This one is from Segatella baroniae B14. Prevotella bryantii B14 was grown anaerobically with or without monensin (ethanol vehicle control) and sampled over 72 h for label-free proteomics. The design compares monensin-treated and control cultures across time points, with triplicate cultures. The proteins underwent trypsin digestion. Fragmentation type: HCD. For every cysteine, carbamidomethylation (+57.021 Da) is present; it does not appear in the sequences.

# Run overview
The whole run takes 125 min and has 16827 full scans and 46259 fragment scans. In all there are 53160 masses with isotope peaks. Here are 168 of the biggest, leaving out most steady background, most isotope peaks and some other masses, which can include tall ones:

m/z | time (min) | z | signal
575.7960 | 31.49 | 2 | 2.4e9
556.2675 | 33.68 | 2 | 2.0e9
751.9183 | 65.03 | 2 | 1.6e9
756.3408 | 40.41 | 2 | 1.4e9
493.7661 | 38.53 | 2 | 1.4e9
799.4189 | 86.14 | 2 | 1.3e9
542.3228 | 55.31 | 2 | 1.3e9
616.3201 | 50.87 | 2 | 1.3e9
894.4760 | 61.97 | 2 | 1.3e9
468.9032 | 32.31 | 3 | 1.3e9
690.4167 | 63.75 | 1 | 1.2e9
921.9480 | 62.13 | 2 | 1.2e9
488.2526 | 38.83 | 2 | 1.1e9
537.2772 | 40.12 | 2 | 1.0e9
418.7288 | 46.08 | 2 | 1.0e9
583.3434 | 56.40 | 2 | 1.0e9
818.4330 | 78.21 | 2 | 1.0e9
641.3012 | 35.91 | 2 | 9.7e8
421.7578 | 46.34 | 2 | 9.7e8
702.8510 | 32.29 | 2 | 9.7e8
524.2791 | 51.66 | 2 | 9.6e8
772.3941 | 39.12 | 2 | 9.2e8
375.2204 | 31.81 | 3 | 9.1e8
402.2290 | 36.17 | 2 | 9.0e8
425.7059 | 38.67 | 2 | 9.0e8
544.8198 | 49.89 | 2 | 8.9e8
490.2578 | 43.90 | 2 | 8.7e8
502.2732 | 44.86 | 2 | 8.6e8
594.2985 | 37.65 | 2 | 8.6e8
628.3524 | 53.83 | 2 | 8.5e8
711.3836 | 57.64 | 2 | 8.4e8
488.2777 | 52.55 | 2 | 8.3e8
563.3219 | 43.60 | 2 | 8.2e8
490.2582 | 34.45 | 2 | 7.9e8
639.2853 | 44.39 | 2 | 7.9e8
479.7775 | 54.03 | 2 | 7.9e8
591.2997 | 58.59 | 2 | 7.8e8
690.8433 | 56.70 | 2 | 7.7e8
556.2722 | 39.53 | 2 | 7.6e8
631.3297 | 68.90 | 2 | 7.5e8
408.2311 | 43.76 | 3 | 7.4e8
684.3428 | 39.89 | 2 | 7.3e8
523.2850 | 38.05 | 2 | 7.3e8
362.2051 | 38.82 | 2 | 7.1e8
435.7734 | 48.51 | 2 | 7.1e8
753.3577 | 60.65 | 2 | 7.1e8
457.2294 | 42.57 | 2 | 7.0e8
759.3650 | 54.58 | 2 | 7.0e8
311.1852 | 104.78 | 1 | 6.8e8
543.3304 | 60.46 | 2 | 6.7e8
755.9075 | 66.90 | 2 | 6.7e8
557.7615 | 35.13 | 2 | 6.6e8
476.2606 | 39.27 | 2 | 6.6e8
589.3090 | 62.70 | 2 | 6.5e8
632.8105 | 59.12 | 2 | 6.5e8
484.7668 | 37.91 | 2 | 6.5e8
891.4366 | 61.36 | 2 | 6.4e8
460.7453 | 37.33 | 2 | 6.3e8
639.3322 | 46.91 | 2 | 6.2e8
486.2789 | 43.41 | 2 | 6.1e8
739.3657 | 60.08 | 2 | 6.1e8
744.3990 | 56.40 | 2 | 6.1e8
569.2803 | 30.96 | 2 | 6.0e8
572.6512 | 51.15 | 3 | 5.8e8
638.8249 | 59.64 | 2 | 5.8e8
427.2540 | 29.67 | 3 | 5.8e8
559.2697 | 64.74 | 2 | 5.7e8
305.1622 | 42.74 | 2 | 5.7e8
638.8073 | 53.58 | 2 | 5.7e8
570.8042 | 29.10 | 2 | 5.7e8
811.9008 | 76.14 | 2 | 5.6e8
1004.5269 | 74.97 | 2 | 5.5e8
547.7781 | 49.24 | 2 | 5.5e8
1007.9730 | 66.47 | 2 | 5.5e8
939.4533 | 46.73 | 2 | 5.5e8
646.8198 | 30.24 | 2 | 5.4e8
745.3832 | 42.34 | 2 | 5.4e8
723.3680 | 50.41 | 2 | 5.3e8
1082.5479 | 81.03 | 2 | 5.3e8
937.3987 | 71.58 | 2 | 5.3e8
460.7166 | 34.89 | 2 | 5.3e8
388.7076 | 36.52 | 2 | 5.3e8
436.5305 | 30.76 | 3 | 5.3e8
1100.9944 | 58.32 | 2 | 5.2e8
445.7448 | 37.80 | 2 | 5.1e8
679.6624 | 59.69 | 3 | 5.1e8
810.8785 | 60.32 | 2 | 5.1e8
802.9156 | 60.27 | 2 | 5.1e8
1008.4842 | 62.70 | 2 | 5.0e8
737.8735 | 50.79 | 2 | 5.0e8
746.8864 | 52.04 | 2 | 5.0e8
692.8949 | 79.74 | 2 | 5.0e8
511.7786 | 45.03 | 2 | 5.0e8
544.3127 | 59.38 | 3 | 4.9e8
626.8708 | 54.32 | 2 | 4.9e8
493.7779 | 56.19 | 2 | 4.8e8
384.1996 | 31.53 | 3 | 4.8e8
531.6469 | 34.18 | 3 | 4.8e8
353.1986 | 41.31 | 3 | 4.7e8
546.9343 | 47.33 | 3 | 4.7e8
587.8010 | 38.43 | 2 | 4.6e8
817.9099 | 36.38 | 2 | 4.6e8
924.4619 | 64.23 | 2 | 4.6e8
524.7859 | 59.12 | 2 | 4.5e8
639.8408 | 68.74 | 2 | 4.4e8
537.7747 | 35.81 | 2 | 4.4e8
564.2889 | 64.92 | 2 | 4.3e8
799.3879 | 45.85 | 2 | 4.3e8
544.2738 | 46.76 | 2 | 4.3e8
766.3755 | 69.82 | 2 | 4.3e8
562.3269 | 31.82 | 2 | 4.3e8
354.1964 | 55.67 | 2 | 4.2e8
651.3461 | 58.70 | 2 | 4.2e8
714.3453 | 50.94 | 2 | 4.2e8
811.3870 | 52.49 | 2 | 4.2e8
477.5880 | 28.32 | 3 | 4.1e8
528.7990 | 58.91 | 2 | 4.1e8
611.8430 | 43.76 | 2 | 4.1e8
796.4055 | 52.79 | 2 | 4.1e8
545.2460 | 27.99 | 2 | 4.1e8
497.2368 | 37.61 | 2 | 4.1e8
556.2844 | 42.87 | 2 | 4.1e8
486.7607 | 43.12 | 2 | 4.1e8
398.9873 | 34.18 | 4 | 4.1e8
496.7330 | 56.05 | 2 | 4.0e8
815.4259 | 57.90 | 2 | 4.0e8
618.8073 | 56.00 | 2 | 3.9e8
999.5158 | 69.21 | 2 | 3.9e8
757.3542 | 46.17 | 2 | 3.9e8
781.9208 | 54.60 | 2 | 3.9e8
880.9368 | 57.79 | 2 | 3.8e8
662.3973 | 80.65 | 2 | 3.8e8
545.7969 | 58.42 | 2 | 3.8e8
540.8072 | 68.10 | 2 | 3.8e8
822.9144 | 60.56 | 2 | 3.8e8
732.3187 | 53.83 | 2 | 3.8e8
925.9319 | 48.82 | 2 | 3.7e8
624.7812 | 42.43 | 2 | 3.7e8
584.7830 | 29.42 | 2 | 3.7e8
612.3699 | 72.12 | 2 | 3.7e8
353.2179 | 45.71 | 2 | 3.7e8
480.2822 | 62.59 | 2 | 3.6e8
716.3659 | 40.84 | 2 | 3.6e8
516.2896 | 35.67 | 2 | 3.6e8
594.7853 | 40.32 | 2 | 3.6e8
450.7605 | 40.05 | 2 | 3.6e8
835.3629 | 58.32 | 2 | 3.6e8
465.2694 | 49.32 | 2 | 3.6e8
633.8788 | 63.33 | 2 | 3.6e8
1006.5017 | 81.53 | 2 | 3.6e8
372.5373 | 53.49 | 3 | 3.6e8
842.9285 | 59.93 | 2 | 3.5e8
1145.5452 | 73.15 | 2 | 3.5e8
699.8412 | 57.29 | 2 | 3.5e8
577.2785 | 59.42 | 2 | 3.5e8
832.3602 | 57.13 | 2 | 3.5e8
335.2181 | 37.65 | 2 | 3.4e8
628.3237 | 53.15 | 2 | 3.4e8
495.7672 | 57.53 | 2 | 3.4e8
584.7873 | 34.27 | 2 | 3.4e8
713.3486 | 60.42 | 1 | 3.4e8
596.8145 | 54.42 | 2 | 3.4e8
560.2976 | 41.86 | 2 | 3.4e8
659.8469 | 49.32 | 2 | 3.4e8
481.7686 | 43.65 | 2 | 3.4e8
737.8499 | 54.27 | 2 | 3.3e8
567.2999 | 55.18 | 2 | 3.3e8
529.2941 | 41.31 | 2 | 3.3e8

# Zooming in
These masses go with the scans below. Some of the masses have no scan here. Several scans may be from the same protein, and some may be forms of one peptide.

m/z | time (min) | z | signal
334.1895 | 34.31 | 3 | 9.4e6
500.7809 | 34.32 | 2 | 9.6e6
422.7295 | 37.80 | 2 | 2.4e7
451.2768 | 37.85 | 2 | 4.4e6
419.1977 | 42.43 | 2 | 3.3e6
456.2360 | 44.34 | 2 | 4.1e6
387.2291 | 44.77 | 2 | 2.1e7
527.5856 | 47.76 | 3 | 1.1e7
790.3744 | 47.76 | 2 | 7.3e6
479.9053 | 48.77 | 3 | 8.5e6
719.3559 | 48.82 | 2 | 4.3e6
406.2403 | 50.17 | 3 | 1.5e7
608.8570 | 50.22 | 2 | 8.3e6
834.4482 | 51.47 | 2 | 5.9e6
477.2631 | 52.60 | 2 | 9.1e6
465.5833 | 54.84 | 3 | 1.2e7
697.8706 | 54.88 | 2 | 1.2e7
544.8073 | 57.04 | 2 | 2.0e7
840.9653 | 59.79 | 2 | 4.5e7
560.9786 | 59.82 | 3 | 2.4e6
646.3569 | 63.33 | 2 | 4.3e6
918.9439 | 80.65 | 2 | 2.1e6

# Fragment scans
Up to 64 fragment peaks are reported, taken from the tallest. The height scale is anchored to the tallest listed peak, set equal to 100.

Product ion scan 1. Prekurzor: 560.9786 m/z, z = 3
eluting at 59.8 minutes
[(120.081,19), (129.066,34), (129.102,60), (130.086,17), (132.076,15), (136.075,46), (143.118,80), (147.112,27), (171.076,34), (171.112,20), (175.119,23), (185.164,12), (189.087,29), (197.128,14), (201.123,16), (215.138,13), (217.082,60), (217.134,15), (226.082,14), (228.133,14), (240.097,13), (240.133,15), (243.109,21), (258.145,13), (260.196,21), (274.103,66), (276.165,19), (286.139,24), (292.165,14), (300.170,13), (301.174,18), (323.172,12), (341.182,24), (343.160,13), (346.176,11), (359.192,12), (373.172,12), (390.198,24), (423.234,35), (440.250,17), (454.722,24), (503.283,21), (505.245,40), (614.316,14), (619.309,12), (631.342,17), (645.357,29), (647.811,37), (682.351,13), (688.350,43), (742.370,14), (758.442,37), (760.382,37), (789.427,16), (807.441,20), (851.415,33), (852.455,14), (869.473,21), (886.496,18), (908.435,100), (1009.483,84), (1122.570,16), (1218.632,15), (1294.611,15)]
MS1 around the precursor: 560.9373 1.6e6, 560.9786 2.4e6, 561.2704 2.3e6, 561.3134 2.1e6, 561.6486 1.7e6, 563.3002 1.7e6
Best match: NQPLTQIQIEQQLK (0.90)
Protein: Porphyromonas-type peptidyl-arginine deiminase superfamily (PBR_1895, D8DUY9, Segatella baroniae)
Ions assigned:
147.112 → y1
260.196 → y2
645.357 → y5
758.442 → y6
886.496 → y7
243.109 → b2
682.351 → b6
129.102 → y1-18
130.086 → y1-17
869.473 → y7-17
226.082 → b2-17

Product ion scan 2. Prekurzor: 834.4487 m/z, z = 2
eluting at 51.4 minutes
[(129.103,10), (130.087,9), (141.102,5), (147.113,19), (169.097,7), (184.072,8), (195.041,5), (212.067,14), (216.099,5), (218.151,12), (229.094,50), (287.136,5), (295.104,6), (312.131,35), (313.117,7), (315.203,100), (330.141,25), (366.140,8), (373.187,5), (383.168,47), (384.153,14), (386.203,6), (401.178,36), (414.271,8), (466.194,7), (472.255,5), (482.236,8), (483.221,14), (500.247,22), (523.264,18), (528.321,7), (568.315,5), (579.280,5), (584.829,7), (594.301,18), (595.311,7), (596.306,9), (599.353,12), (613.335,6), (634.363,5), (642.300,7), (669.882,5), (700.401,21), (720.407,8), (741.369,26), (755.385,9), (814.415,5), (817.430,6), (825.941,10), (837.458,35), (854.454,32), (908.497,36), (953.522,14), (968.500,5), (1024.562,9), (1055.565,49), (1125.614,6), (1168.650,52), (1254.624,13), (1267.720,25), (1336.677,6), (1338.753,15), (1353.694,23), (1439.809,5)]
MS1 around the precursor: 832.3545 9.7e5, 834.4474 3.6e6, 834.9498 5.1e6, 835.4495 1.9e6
Best match: unknown

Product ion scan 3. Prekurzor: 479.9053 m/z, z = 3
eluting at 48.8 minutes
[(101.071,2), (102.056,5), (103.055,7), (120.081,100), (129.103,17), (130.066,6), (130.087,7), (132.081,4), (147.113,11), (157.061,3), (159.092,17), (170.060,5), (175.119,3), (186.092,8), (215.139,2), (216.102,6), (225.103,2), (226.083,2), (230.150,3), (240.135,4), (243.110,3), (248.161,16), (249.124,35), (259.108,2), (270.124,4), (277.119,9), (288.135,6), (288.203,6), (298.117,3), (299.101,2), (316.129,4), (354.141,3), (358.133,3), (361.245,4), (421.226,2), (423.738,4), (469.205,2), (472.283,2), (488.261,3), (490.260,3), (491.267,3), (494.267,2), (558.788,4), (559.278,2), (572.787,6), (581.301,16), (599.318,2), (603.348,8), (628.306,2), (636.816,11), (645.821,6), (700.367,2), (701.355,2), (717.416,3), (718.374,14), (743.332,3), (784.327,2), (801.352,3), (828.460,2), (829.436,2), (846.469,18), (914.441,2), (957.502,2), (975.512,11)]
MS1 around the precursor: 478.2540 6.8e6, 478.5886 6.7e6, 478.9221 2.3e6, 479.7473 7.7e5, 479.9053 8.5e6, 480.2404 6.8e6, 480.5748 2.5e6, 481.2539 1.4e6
Best match: FEWEKDNQITK (0.99)
Protein: Porphyromonas-type peptidyl-arginine deiminase superfamily (PBR_1895, D8DUY9, Segatella baroniae)
Ions assigned:
147.113 → y1
248.161 → y2
361.245 → y3
603.348 → y5
718.374 → y6
846.469 → y7
423.738 → y7^2
975.512 → y8
488.261 → y8^2
581.301 → y9^2
645.821 → y10^2
277.119 → b2
129.103 → y1-18
130.087 → y1-17
230.150 → y2-18
700.367 → y6-18
828.460 → y7-18
829.436 → y7-17
957.502 → y8-18
572.787 → y9-17^2
636.816 → y10-18^2
259.108 → b2-18
249.124 → a2
215.139 → int. IT
243.110 → int. NQ
288.135 → int. EW-28
298.117 → int. EW-18
316.129 → int. EW
101.071 → immonium Q
102.056 → immonium E
120.081 → immonium F
159.092 → immonium W

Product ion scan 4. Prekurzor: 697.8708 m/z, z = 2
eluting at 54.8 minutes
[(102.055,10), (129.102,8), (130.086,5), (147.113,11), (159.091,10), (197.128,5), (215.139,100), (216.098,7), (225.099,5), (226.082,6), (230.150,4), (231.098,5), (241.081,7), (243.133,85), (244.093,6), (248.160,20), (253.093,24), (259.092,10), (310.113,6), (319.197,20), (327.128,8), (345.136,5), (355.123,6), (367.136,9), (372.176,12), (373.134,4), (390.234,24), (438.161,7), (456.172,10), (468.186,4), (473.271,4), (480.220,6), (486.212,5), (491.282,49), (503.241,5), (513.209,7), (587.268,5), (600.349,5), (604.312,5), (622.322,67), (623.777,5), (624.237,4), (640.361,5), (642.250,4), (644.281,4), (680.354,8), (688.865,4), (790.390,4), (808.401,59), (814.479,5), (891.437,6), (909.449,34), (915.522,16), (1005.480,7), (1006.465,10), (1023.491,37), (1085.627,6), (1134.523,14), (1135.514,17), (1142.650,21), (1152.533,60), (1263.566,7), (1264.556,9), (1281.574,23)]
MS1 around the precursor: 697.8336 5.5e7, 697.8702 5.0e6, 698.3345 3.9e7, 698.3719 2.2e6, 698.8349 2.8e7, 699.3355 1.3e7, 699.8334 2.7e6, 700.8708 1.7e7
Best match: DHGGITTINPLTR (0.99)
Protein: Porphyromonas-type peptidyl-arginine deiminase superfamily (PBR_1895, D8DUY9, Segatella baroniae)
Ions assigned:
600.349 → y5
814.479 → y7
915.522 → y8
1085.627 → y10
1142.650 → y11
640.361 → y12^2
253.093 → b2
310.113 → b3
367.136 → b4
480.220 → b5
909.449 → b9
891.437 → b9-18
225.099 → a2
688.865 → p-18^2
Probable second peptide in the scan: IEENTWMTAATK, charge 2, m/z 697.83; its peaks: y1 147.113, b2 243.133, y2 248.160, y3 319.197, b3 372.176, y4 390.234, y5 491.282, b5 587.268, y6 622.322, y7 808.401, y9 1023.491, y10 1152.533, y11 1281.574

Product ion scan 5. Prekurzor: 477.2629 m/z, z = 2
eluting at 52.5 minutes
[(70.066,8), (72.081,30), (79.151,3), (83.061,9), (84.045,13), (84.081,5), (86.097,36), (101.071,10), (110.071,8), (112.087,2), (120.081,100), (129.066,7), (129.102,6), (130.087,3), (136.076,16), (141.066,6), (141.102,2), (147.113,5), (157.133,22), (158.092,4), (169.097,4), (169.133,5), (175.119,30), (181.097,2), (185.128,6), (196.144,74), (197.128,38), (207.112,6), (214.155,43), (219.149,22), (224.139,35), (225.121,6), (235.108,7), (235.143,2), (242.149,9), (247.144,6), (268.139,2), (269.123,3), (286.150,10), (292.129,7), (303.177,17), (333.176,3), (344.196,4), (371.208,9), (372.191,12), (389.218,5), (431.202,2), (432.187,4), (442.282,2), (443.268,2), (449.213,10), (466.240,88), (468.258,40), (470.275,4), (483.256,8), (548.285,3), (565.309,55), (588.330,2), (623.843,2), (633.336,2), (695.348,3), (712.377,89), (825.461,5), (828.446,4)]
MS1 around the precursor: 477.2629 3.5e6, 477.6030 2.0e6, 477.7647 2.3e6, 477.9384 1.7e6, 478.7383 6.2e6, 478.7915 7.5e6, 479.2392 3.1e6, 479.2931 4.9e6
Best match: QLFVYQR (0.99)
Protein: Porphyromonas-type peptidyl-arginine deiminase superfamily (PBR_1895, D8DUY9, Segatella baroniae)
Ions assigned:
175.119 → y1
303.177 → y2
466.240 → y3
565.309 → y4
712.377 → y5
825.461 → y6
242.149 → b2
389.218 → b3
158.092 → y1-17
286.150 → y2-17
449.213 → y3-17
548.285 → y4-17
695.348 → y5-17
224.139 → b2-18
225.121 → b2-17
371.208 → b3-18
372.191 → b3-17
470.275 → b4-18
633.336 → b5-18
101.071 → a1
214.155 → a2
468.258 → p-18^2
219.149 → int. FV-28
247.144 → int. FV
292.129 → int. YQ
72.081 → immonium V
84.045 → immonium Q-17
86.097 → immonium L/I
112.087 → immonium R-17
120.081 → immonium F
136.076 → immonium Y

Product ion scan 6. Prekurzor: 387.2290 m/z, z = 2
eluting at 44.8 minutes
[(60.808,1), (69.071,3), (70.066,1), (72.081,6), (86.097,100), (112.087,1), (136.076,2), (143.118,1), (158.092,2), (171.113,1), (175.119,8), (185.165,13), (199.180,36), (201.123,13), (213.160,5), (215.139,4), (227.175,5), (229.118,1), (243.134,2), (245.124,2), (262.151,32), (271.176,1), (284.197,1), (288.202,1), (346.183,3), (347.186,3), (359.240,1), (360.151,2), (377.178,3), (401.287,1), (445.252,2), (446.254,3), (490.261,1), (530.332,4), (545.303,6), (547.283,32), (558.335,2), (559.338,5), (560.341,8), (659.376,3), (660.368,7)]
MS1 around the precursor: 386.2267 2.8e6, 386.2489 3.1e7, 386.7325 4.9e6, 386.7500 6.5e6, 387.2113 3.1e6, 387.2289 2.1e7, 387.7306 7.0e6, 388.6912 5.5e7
Best match: IIGIDSR (0.99)
Protein: Porphyromonas-type peptidyl-arginine deiminase superfamily (PBR_1895, D8DUY9, Segatella baroniae)
Ions assigned:
175.119 → y1
262.151 → y2
377.178 → y3
490.261 → y4
547.283 → y5
660.368 → y6
227.175 → b2
284.197 → b3
158.092 → y1-17
245.124 → y2-17
360.151 → y3-17
199.180 → a2
143.118 → int. IG-28
171.113 → int. IG
201.123 → int. ID-28
229.118 → int. ID
86.097 → immonium L/I
112.087 → immonium R-17

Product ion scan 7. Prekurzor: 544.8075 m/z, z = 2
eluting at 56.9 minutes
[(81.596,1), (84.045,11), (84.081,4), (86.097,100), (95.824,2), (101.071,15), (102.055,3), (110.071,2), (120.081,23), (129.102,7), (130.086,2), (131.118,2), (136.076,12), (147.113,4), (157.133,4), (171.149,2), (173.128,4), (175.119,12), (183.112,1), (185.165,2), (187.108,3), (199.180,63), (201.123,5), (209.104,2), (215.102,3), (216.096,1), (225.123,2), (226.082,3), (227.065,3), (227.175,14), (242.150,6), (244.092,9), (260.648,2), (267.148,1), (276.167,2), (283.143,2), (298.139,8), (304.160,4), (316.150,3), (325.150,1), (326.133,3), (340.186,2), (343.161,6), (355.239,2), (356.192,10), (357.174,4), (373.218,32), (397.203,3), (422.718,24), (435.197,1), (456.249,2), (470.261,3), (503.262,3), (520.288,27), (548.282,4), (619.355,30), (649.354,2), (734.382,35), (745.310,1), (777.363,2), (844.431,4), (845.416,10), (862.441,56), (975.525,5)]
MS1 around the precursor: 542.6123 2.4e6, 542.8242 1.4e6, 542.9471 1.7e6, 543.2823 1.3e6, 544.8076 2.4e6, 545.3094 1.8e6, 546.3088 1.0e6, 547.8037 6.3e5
Best match: IIQDVFPTR (0.99)
Protein: Porphyromonas-type peptidyl-arginine deiminase superfamily (PBR_1895, D8DUY9, Segatella baroniae)
Ions assigned:
175.119 → y1
276.167 → y2
373.218 → y3
520.288 → y4
260.648 → y4^2
619.355 → y5
734.382 → y6
862.441 → y7
975.525 → y8
227.175 → b2
470.261 → b4
356.192 → y3-17
503.262 → y4-17
844.431 → y7-18
845.416 → y7-17
422.718 → y7-18^2
199.180 → a2
187.108 → int. DV-28
215.102 → int. DV
216.096 → int. QD-28
242.150 → int. IQ
244.092 → int. QD
343.161 → int. QDV
357.174 → int. IQD
84.045 → immonium Q-17
86.097 → immonium L/I
101.071 → immonium Q
120.081 → immonium F

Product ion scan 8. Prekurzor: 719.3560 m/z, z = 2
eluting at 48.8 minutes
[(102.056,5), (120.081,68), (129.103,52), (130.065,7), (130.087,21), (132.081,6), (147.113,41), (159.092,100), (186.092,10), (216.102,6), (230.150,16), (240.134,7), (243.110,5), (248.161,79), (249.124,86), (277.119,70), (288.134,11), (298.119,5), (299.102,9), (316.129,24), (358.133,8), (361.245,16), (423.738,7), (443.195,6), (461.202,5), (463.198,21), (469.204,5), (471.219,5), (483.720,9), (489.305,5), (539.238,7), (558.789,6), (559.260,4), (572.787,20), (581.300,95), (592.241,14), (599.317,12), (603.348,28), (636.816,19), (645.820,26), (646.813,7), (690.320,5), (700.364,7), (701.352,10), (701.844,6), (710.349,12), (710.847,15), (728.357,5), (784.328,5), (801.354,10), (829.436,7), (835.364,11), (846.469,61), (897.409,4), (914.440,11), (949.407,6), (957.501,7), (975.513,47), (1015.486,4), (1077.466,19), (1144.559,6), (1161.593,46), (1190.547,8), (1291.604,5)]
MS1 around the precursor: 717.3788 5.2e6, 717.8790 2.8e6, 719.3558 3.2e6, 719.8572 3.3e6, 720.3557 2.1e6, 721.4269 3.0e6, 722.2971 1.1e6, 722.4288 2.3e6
The same neutral mass as scan 3, in a different charge state and at about the same time. Shared peaks include that scan's y2, y3, y5, y7, y7^2, y8, y9^2 and y10^2.
Best match: FEWEKDNQITK (0.99)
Protein: Porphyromonas-type peptidyl-arginine deiminase superfamily (PBR_1895, D8DUY9, Segatella baroniae)
Ions assigned:
147.113 → y1
248.161 → y2
361.245 → y3
489.305 → y4
603.348 → y5
846.469 → y7
423.738 → y7^2
975.513 → y8
1161.593 → y9
581.300 → y9^2
645.820 → y10^2
277.119 → b2
463.198 → b3
592.241 → b4
835.364 → b6
949.407 → b7
1077.466 → b8
539.238 → b8^2
1190.547 → b9
1291.604 → b10
129.103 → y1-18
130.087 → y1-17
230.150 → y2-18
700.364 → y6-18
701.352 → y6-17
829.436 → y7-17
957.501 → y8-18
1144.559 → y9-17
572.787 → y9-17^2
636.816 → y10-18^2
249.124 → a2
710.349 → p-18^2
710.847 → p-17^2
243.110 → int. NQ
288.134 → int. EW-28
298.119 → int. EW-18
316.129 → int. EW
471.219 → int. DNQI
102.056 → immonium E
120.081 → immonium F
159.092 → immonium W

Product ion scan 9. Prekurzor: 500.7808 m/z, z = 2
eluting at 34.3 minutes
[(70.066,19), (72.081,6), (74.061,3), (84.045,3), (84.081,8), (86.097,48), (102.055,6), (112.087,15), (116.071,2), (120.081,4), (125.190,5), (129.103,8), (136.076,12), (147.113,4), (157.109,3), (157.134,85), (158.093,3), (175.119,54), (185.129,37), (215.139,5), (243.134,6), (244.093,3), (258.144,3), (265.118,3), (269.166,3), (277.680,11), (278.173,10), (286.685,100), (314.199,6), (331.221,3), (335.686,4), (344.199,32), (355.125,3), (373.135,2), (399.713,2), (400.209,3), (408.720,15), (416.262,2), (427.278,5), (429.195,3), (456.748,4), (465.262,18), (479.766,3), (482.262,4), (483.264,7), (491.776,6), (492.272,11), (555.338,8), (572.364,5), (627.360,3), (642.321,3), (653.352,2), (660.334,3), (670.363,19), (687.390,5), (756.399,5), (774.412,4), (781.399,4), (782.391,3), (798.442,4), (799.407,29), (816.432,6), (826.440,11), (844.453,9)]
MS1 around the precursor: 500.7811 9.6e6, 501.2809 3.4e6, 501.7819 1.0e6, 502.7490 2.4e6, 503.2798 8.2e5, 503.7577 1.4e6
Best match: ALEDQIRR (0.99)
Protein: Porphyromonas-type peptidyl-arginine deiminase superfamily (PBR_1895, D8DUY9, Segatella baroniae)
Ions assigned:
175.119 → y1
331.221 → y2
572.364 → y4
286.685 → y4^2
687.390 → y5
344.199 → y5^2
816.432 → y6
408.720 → y6^2
465.262 → y7^2
185.129 → b2
429.195 → b4
826.440 → b7
157.109 → y1-18
158.093 → y1-17
427.278 → y3-17
555.338 → y4-17
278.173 → y4-17^2
670.363 → y5-17
335.686 → y5-17^2
799.407 → y6-17
399.713 → y6-18^2
400.209 → y6-17^2
456.748 → y7-17^2
157.134 → a2
491.776 → p-18^2
492.272 → p-17^2
215.139 → int. LE-28
243.134 → int. LE
244.093 → int. DQ
355.125 → int. EDQ-18
373.135 → int. EDQ
84.045 → immonium E-18
86.097 → immonium L/I
102.055 → immonium E
112.087 → immonium R-17

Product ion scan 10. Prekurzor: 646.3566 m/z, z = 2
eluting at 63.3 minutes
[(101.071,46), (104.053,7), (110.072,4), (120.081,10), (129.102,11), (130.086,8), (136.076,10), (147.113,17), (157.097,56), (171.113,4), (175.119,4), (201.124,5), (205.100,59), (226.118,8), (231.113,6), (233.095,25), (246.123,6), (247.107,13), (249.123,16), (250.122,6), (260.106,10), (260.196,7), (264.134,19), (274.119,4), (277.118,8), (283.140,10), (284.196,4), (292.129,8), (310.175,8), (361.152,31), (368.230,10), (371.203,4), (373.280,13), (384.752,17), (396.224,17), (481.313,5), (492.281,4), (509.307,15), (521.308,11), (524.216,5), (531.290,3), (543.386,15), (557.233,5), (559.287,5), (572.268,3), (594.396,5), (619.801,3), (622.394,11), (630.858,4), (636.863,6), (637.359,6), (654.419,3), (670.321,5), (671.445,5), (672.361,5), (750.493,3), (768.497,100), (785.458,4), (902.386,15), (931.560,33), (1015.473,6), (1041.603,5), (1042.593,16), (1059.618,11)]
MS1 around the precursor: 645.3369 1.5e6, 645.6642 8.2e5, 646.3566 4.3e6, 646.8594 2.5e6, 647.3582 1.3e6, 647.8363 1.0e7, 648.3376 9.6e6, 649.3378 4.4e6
Best match: TMQYPQGILLK (0.99)
Protein: Porphyromonas-type peptidyl-arginine deiminase superfamily (PBR_1895, D8DUY9, Segatella baroniae)
Ions assigned:
147.113 → y1
260.196 → y2
373.280 → y3
543.386 → y5
671.445 → y6
768.497 → y7
384.752 → y7^2
931.560 → y8
1059.618 → y9
233.095 → b2
361.152 → b3
524.216 → b4
129.102 → y1-18
130.086 → y1-17
654.419 → y6-17
1042.593 → y9-17
205.100 → a2
171.113 → int. GI
226.118 → int. PQ
260.106 → int. MQ
264.134 → int. QY-28
283.140 → int. PQG
284.196 → int. GIL
292.129 → int. QY
396.224 → int. PQGI
509.307 → int. PQGIL
622.394 → int. PQGILL
101.071 → immonium Q
104.053 → immonium M
136.076 → immonium Y

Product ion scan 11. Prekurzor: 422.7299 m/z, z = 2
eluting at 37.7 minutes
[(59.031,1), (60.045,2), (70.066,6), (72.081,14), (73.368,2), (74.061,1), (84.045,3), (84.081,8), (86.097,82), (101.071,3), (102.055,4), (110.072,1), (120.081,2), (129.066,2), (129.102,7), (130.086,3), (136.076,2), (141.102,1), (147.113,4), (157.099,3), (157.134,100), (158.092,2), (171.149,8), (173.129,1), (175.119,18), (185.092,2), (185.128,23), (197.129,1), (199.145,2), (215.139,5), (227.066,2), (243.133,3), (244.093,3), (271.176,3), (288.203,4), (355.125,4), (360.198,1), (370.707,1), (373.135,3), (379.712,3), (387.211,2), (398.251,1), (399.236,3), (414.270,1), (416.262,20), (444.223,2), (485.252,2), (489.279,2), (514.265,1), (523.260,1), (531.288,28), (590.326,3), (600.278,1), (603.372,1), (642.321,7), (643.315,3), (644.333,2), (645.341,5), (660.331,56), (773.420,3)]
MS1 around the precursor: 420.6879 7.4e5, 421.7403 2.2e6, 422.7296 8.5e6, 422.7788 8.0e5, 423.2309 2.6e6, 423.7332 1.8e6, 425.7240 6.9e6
Against scan 9, the neutral mass is about 156.10 Da lighter. The peaks in common include that scan's b2 and y1. Moved by the same mass, divided by the ion's charge: scan 9's y4 to 416.262 (y3 here), y5 to 531.288 (y4 here), y6 to 660.331 (y5 here), y7^2 to 387.211 (y6^2 here).
Best match: ALEDQIR (0.99)
Protein: Porphyromonas-type peptidyl-arginine deiminase superfamily (PBR_1895, D8DUY9, Segatella baroniae)
Ions assigned:
175.119 → y1
288.203 → y2
416.262 → y3
531.288 → y4
660.331 → y5
773.420 → y6
387.211 → y6^2
185.128 → b2
158.092 → y1-17
271.176 → y2-17
398.251 → y3-18
399.236 → y3-17
514.265 → y4-17
642.321 → y5-18
157.134 → a2
215.139 → int. LE-28
243.133 → int. LE
244.093 → int. DQ
355.125 → int. EDQ-18
373.135 → int. EDQ
84.045 → immonium E-18
86.097 → immonium L/I
101.071 → immonium Q
102.055 → immonium E

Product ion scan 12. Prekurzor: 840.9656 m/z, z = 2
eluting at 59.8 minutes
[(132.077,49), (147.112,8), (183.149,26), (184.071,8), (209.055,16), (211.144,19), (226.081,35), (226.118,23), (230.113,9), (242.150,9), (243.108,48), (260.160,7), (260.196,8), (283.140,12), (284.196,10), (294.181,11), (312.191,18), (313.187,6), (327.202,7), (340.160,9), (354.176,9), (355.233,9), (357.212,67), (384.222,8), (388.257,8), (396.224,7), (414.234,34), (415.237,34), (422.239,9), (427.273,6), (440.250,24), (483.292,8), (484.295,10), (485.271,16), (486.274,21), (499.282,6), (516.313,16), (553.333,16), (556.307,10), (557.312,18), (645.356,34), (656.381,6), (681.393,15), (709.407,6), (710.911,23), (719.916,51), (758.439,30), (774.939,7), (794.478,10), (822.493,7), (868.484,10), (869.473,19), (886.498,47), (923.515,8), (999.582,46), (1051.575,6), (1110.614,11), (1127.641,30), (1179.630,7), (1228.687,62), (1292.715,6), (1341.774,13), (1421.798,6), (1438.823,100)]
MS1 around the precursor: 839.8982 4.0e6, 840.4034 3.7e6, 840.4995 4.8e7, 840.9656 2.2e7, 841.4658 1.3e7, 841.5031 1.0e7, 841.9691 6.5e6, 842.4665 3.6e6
The same neutral mass as scan 1, in a different charge state and at about the same time. The peaks in common include that scan's b2, y1, y2, y5, y6 and y7.
Best match: NQPLTQIQIEQQLK (0.99)
Protein: Porphyromonas-type peptidyl-arginine deiminase superfamily (PBR_1895, D8DUY9, Segatella baroniae)
Ions assigned:
147.112 → y1
260.196 → y2
388.257 → y3
516.313 → y4
645.356 → y5
758.439 → y6
886.498 → y7
999.582 → y8
1127.641 → y9
1228.687 → y10
1341.774 → y11
1438.823 → y12
719.916 → y12^2
243.108 → b2
340.160 → b3
499.282 → y4-17
868.484 → y7-18
869.473 → y7-17
1110.614 → y9-17
1421.798 → y12-17
710.911 → y12-18^2
774.939 → y13-18^2
226.081 → b2-17
183.149 → int. PL-28
211.144 → int. PL
226.118 → int. QP
230.113 → int. TQ
242.150 → int. QI
294.181 → int. PLT-18
312.191 → int. PLT
355.233 → int. IQI
440.250 → int. QPLT
483.292 → int. QIQI
553.333 → int. PLTQI
681.393 → int. PLTQIQ

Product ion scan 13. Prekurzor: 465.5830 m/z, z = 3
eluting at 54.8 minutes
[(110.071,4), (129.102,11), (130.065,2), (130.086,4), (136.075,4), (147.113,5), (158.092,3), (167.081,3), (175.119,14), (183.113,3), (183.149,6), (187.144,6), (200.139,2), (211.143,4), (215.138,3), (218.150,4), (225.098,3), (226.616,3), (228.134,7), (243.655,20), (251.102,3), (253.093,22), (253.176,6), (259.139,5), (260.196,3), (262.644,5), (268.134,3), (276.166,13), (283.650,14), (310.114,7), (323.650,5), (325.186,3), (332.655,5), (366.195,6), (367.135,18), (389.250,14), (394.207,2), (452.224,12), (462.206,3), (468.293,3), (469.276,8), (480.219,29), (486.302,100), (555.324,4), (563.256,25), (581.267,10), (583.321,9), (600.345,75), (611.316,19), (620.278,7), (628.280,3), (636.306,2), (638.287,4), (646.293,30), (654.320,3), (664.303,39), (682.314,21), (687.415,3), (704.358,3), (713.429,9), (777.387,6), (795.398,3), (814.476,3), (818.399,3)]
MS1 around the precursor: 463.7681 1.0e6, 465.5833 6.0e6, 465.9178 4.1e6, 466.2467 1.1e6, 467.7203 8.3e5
The same neutral mass as scan 4, at another charge and at about the same time. Shared peaks include that scan's b2, b3, b4, b5, y5 and y7.
Best match: DHGGITTINPLTR (0.99)
Protein: Porphyromonas-type peptidyl-arginine deiminase superfamily (PBR_1895, D8DUY9, Segatella baroniae)
Ions assigned:
175.119 → y1
276.166 → y2
389.250 → y3
486.302 → y4
243.655 → y4^2
600.345 → y5
713.429 → y6
814.476 → y7
253.093 → b2
310.114 → b3
367.135 → b4
480.219 → b5
581.267 → b6
682.314 → b7
795.398 → b8
158.092 → y1-17
259.139 → y2-17
468.293 → y4-18
469.276 → y4-17
583.321 → y5-17
462.206 → b5-18
563.256 → b6-18
664.303 → b7-18
332.655 → b7-18^2
777.387 → b8-18
225.098 → a2
452.224 → a5
654.320 → a7
183.149 → int. PL-28
187.144 → int. IT-28
200.139 → int. IN-28
211.143 → int. PL
215.138 → int. IT
228.134 → int. IN
325.186 → int. INP
110.071 → immonium H

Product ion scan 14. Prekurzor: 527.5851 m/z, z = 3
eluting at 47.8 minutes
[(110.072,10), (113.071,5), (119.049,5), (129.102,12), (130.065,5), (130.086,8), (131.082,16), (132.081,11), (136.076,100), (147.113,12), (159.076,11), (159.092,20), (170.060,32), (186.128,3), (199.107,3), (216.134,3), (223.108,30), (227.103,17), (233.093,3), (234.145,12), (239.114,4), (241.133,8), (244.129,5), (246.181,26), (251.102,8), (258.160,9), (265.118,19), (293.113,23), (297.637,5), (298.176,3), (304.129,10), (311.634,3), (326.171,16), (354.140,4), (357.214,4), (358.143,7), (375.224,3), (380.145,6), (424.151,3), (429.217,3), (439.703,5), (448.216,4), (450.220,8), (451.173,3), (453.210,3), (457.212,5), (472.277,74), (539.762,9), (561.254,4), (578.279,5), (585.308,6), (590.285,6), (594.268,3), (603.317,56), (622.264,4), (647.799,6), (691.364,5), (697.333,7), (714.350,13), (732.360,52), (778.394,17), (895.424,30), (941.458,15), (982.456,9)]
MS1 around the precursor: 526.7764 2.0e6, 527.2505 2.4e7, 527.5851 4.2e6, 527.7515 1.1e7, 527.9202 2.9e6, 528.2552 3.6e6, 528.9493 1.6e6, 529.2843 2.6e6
Best match: WVDTHYSLQSESK via the M+1 peak (0.99)
Protein: Porphyromonas-type peptidyl-arginine deiminase superfamily (PBR_1895, D8DUY9, Segatella baroniae)
Ions assigned:
147.113 → y1
234.145 → y2
450.220 → y4
578.279 → y5
691.364 → y6
778.394 → y7
941.458 → y8
539.762 → y9^2
590.285 → y10^2
647.799 → y11^2
697.333 → y12^2
129.102 → y1-18
130.086 → y1-17
216.134 → y2-18
561.254 → y5-17
258.160 → a2
354.140 → int. DTH
453.210 → int. VDTH
110.072 → immonium H
136.076 → immonium Y
159.092 → immonium W

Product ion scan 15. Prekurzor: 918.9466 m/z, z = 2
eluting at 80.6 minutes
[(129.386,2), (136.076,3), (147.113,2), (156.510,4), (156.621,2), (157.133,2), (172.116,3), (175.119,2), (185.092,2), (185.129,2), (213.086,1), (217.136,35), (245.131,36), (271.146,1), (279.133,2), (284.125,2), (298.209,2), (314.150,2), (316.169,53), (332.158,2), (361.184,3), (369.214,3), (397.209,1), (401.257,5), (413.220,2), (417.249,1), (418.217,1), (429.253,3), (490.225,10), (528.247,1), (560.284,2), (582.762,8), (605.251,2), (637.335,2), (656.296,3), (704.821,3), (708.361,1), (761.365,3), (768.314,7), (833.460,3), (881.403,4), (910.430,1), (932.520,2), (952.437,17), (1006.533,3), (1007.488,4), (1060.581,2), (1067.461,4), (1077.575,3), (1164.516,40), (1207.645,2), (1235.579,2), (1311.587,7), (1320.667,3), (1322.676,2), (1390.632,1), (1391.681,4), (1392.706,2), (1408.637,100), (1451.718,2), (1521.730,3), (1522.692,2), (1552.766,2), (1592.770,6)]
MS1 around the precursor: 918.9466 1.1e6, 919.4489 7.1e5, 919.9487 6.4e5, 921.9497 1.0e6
Best match: MIALPFPDAIYDEGER (0.99)
Protein: Porphyromonas-type peptidyl-arginine deiminase superfamily (PBR_1895, D8DUY9, Segatella baroniae)
Ions assigned:
175.119 → y1
361.184 → y3
490.225 → y4
605.251 → y5
768.314 → y6
881.403 → y7
952.437 → y8
1067.461 → y9
1164.516 → y10
582.762 → y10^2
1311.587 → y11
656.296 → y11^2
1408.637 → y12
704.821 → y12^2
1521.730 → y13
761.365 → y13^2
1592.770 → y14
245.131 → b2
316.169 → b3
429.253 → b4
1390.632 → y12-18
217.136 → a2
401.257 → a4
910.430 → p-17^2
157.133 → int. IA-28
185.092 → int. PD-28
185.129 → int. IA
213.086 → int. PD
284.125 → int. PDA
397.209 → int. PDAI
528.247 → int. PFPDA
136.076 → immonium Y
Probable second peptide in the scan: ATITEDFQVMQNLVTK, charge 2, m/z 919.47; its peaks: y1 147.113, y7 833.460, y8 932.520, y9 1060.581, y10 1207.645, y11 1322.676, y12 1451.718, y13 1552.766

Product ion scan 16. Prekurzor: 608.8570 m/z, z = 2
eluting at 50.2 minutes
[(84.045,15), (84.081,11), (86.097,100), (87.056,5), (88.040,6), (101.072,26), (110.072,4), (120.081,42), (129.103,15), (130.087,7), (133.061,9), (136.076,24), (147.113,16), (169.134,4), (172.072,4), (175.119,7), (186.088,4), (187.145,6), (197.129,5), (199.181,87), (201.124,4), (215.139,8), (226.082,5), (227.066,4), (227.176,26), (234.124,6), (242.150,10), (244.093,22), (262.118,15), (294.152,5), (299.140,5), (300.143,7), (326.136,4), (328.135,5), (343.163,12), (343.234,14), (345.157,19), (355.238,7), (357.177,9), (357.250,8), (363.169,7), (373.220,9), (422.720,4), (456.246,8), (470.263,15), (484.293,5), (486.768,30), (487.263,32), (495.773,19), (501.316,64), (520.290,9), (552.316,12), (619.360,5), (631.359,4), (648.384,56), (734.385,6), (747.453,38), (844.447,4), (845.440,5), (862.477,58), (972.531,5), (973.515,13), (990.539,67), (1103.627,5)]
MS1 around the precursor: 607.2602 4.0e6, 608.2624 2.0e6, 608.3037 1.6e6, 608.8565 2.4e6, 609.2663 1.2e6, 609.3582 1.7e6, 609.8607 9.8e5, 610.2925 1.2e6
Compared with scan 7, the neutral mass is about 128.10 Da heavier. Shared peaks include scan 7's b2 and b4. Moved by the same mass: that scan's y3 to 501.316 (y4 here), y4 to 648.384 (y5 here), y5 to 747.453 (y6 here), y6 to 862.477 (y7 here), y7 to 990.539 (y8 here).
Best match: IIQDVFPTRK (0.99)
Protein: Porphyromonas-type peptidyl-arginine deiminase superfamily (PBR_1895, D8DUY9, Segatella baroniae)
Ions assigned:
147.113 → y1
501.316 → y4
648.384 → y5
747.453 → y6
862.477 → y7
990.539 → y8
495.773 → y8^2
1103.627 → y9
552.316 → y9^2
227.176 → b2
355.238 → b3
470.263 → b4
129.103 → y1-18
130.087 → y1-17
484.293 → y4-17
631.359 → y5-17
972.531 → y8-18
973.515 → y8-17
486.768 → y8-18^2
487.263 → y8-17^2
199.181 → a2
242.150 → int. IQ
244.093 → int. QD
343.163 → int. QDV
357.177 → int. IQD
456.246 → int. IQDV
84.045 → immonium Q-17
84.081 → immonium K-17
86.097 → immonium L/I
88.040 → immonium D
101.072 → immonium Q
120.081 → immonium F

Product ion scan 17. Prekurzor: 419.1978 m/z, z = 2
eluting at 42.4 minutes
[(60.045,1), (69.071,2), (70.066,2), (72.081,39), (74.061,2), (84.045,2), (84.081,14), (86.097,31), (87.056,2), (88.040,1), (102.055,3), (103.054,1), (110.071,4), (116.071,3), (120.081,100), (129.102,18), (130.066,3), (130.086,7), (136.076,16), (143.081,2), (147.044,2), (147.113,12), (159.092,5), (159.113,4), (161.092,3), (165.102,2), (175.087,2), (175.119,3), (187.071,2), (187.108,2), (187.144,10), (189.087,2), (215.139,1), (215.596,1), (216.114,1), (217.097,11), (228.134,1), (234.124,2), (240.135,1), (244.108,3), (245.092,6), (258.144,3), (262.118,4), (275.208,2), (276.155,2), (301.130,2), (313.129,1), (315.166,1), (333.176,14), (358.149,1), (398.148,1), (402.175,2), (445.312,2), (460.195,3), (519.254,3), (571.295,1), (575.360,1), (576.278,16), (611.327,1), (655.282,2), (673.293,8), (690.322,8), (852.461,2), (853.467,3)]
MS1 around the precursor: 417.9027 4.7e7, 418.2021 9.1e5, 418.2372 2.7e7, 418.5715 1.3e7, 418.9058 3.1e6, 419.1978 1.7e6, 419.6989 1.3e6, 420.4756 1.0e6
Best match: FNGWGEK (0.99)
Protein: Porphyromonas-type peptidyl-arginine deiminase superfamily (PBR_1895, D8DUY9, Segatella baroniae)
Ions assigned:
147.113 → y1
276.155 → y2
333.176 → y3
519.254 → y4
576.278 → y5
690.322 → y6
262.118 → b2
129.102 → y1-18
130.086 → y1-17
258.144 → y2-18
315.166 → y3-18
673.293 → y6-17
244.108 → b2-18
245.092 → b2-17
301.130 → b3-18
234.124 → a2
187.071 → int. GE
358.149 → int. NGW
84.045 → immonium E-18
84.081 → immonium K-17
87.056 → immonium N
102.055 → immonium E
120.081 → immonium F
159.092 → immonium W

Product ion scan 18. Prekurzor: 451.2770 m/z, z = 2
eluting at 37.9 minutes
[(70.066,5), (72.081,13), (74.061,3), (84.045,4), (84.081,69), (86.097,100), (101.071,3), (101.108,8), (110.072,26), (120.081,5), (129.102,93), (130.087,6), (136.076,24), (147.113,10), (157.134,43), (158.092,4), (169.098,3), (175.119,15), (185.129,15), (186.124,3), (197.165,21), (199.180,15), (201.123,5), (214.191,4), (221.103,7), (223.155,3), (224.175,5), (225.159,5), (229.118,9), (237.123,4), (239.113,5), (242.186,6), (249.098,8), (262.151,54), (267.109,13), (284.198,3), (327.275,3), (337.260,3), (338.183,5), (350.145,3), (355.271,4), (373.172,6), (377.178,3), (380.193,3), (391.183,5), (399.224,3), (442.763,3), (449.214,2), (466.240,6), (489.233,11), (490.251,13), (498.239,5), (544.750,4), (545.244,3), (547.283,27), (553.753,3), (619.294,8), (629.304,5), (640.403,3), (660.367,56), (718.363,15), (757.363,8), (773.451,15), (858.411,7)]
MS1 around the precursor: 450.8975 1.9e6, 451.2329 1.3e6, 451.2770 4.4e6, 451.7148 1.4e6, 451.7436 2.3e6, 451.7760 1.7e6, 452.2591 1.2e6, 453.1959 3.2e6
Compared with scan 6, the neutral mass is about 128.10 Da heavier. Recurring here: that scan's y1, y2, y3, y5 and y6. Moved by the same mass: scan 6's b2 to 355.271 (b3 here).
Best match: KIIGIDSR (0.99)
Protein: Porphyromonas-type peptidyl-arginine deiminase superfamily (PBR_1895, D8DUY9, Segatella baroniae)
Ions assigned:
175.119 → y1
262.151 → y2
377.178 → y3
547.283 → y5
660.367 → y6
773.451 → y7
242.186 → b2
355.271 → b3
640.403 → b6
158.092 → y1-17
237.123 → y4-17^2
224.175 → b2-18
225.159 → b2-17
337.260 → b3-18
101.108 → a1
214.191 → a2
327.275 → a3
442.763 → p-17^2
373.172 → int. GIDS
399.224 → int. IGID
84.081 → immonium K-17
86.097 → immonium L/I
Probable second peptide in the scan: AIVEVEDK, charge 2, m/z 451.75; its peaks: y1 147.113, b2 185.129, b3 284.198, y3 391.183, y4 490.251, y5 619.294, y6 718.363

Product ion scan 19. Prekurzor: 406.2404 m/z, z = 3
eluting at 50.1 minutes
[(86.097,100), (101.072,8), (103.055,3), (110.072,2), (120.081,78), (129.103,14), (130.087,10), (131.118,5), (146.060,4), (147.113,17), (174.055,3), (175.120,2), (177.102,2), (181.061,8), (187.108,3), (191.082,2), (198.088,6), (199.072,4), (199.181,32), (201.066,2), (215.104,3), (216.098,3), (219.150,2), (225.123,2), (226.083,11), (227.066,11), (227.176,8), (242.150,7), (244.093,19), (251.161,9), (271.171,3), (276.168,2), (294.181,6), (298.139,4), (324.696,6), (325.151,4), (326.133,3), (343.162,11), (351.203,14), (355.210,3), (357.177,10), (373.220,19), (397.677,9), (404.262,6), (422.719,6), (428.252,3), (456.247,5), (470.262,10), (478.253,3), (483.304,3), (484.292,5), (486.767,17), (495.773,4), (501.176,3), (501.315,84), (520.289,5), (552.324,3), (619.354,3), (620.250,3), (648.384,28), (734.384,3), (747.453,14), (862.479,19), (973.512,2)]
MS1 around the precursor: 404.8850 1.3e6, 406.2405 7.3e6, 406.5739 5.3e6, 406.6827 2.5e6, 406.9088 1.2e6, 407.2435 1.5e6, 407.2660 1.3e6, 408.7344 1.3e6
The same neutral mass as scan 16, in a different charge state and at about the same time. The peaks in common include scan 16's b2, b4, y1, y4, y5, y6, y7 and y8^2.
Best match: IIQDVFPTRK (0.99)
Protein: Porphyromonas-type peptidyl-arginine deiminase superfamily (PBR_1895, D8DUY9, Segatella baroniae)
Ions assigned:
147.113 → y1
404.262 → y3
501.315 → y4
251.161 → y4^2
648.384 → y5
324.696 → y5^2
747.453 → y6
862.479 → y7
495.773 → y8^2
227.176 → b2
470.262 → b4
129.103 → y1-18
130.087 → y1-17
483.304 → y4-18
484.292 → y4-17
973.512 → y8-17
486.767 → y8-18^2
199.181 → a2
187.108 → int. DV-28
215.104 → int. DV
216.098 → int. QD-28
242.150 → int. IQ
244.093 → int. QD
343.162 → int. QDV
355.210 → int. PTR
357.177 → int. IQD
456.247 → int. IQDV
86.097 → immonium L/I
101.072 → immonium Q
120.081 → immonium F

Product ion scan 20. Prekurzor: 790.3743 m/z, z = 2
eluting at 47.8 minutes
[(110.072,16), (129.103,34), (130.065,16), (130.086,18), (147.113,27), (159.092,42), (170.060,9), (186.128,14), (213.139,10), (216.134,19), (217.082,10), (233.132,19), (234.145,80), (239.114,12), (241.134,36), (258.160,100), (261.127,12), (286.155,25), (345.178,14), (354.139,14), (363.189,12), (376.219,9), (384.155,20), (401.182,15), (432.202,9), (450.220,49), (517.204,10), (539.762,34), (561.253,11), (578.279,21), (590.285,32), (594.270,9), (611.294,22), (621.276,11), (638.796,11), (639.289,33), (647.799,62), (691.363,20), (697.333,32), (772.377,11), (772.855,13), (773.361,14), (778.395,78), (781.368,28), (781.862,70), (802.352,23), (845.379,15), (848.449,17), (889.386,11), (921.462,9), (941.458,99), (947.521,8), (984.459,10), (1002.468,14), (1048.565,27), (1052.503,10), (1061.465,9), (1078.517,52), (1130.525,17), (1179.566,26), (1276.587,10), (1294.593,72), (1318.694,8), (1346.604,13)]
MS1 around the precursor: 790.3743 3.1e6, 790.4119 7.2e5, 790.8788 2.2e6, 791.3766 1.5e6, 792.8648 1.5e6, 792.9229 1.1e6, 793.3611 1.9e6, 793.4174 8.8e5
Best match: WVDTHYSLQSESK (0.99)
Protein: Porphyromonas-type peptidyl-arginine deiminase superfamily (PBR_1895, D8DUY9, Segatella baroniae)
Ions assigned:
147.113 → y1
234.145 → y2
363.189 → y3
450.220 → y4
578.279 → y5
691.363 → y6
778.395 → y7
941.458 → y8
1078.517 → y9
539.762 → y9^2
1179.566 → y10
590.285 → y10^2
1294.593 → y11
647.799 → y11^2
697.333 → y12^2
286.155 → b2
401.182 → b3
639.289 → b5
802.352 → b6
889.386 → b7
1002.468 → b8
1130.525 → b9
1346.604 → b11
129.103 → y1-18
130.086 → y1-17
216.134 → y2-18
345.178 → y3-18
561.253 → y5-17
1276.587 → y11-18
638.796 → y11-18^2
621.276 → b5-18
984.459 → b8-18
258.160 → a2
611.294 → a5
781.368 → p-18^2
781.862 → p-17^2
217.082 → int. DT
239.114 → int. TH
354.139 → int. DTH
517.204 → int. DTHY
110.072 → immonium H
159.092 → immonium W

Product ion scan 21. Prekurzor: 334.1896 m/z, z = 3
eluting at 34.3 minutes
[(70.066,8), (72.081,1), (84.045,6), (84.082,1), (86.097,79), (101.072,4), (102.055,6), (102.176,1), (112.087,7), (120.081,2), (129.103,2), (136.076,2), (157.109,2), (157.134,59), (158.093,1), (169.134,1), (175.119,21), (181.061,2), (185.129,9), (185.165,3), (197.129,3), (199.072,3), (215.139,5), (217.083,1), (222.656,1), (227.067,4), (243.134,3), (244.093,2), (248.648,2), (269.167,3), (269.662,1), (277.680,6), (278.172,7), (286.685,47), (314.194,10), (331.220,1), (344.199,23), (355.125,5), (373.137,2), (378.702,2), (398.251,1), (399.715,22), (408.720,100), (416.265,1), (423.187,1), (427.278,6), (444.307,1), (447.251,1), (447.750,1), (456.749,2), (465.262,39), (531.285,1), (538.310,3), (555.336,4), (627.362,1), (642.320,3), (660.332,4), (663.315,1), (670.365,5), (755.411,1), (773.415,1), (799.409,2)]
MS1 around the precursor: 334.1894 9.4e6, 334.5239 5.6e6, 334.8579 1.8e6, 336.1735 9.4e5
Same neutral mass as scan 9, in a different charge state and at about the same time. Shared peaks include scan 9's b2, y1, y2, y4^2, y5^2, y6^2 and y7^2.
Best match: ALEDQIRR (0.99)
Protein: Porphyromonas-type peptidyl-arginine deiminase superfamily (PBR_1895, D8DUY9, Segatella baroniae)
Ions assigned:
175.119 → y1
331.220 → y2
444.307 → y3
222.656 → y3^2
286.685 → y4^2
344.199 → y5^2
408.720 → y6^2
465.262 → y7^2
185.129 → b2
157.109 → y1-18
158.093 → y1-17
314.194 → y2-17
427.278 → y3-17
555.336 → y4-17
278.172 → y4-17^2
670.365 → y5-17
799.409 → y6-17
399.715 → y6-18^2
456.749 → y7-17^2
157.134 → a2
215.139 → int. LE-28
243.134 → int. LE
244.093 → int. DQ
355.125 → int. EDQ-18
373.137 → int. EDQ
398.251 → int. QIR
84.045 → immonium E-18
86.097 → immonium L/I
101.072 → immonium Q
102.055 → immonium E
112.087 → immonium R-17

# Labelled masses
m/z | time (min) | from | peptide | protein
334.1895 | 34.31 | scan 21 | ALEDQIRR | Porphyromonas-type peptidyl-arginine deiminase superfamily (D8DUY9)
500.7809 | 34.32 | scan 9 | ALEDQIRR | Porphyromonas-type peptidyl-arginine deiminase superfamily (D8DUY9)
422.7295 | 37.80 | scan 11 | ALEDQIR | Porphyromonas-type peptidyl-arginine deiminase superfamily (D8DUY9)
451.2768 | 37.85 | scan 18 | KIIGIDSR | Porphyromonas-type peptidyl-arginine deiminase superfamily (D8DUY9)
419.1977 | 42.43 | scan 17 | FNGWGEK | Porphyromonas-type peptidyl-arginine deiminase superfamily (D8DUY9)
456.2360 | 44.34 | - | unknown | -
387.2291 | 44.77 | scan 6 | IIGIDSR | Porphyromonas-type peptidyl-arginine deiminase superfamily (D8DUY9)
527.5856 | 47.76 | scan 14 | WVDTHYSLQSESK via the M+1 peak | Porphyromonas-type peptidyl-arginine deiminase superfamily (D8DUY9)
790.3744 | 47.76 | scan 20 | WVDTHYSLQSESK | Porphyromonas-type peptidyl-arginine deiminase superfamily (D8DUY9)
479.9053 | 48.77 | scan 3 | FEWEKDNQITK | Porphyromonas-type peptidyl-arginine deiminase superfamily (D8DUY9)
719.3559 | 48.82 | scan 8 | FEWEKDNQITK | Porphyromonas-type peptidyl-arginine deiminase superfamily (D8DUY9)
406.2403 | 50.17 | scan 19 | IIQDVFPTRK | Porphyromonas-type peptidyl-arginine deiminase superfamily (D8DUY9)
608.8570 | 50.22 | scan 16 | IIQDVFPTRK | Porphyromonas-type peptidyl-arginine deiminase superfamily (D8DUY9)
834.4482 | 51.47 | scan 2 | unknown | -
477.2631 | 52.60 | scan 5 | QLFVYQR | Porphyromonas-type peptidyl-arginine deiminase superfamily (D8DUY9)
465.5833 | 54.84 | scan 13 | DHGGITTINPLTR | Porphyromonas-type peptidyl-arginine deiminase superfamily (D8DUY9)
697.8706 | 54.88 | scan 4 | DHGGITTINPLTR | Porphyromonas-type peptidyl-arginine deiminase superfamily (D8DUY9)
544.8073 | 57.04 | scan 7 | IIQDVFPTR | Porphyromonas-type peptidyl-arginine deiminase superfamily (D8DUY9)
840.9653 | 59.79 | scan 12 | NQPLTQIQIEQQLK | Porphyromonas-type peptidyl-arginine deiminase superfamily (D8DUY9)
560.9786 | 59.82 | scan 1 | NQPLTQIQIEQQLK | Porphyromonas-type peptidyl-arginine deiminase superfamily (D8DUY9)
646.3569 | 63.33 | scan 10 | TMQYPQGILLK | Porphyromonas-type peptidyl-arginine deiminase superfamily (D8DUY9)
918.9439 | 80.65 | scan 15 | MIALPFPDAIYDEGER | Porphyromonas-type peptidyl-arginine deiminase superfamily (D8DUY9)

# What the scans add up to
- Scans 1, 3, 4, 5, 6, 7, 8, 9, 10, 11, 12, 13, 14, 15, 16, 17, 18, 19, 20 and 21: 14 peptides of Porphyromonas-type peptidyl-arginine deiminase superfamily (PBR_1895, D8DUY9, Segatella baroniae). These scans cover residues 94-106, 115-139, 186-199, 254-274, 277-292, 324-340 and 353-363 of its 364 residues.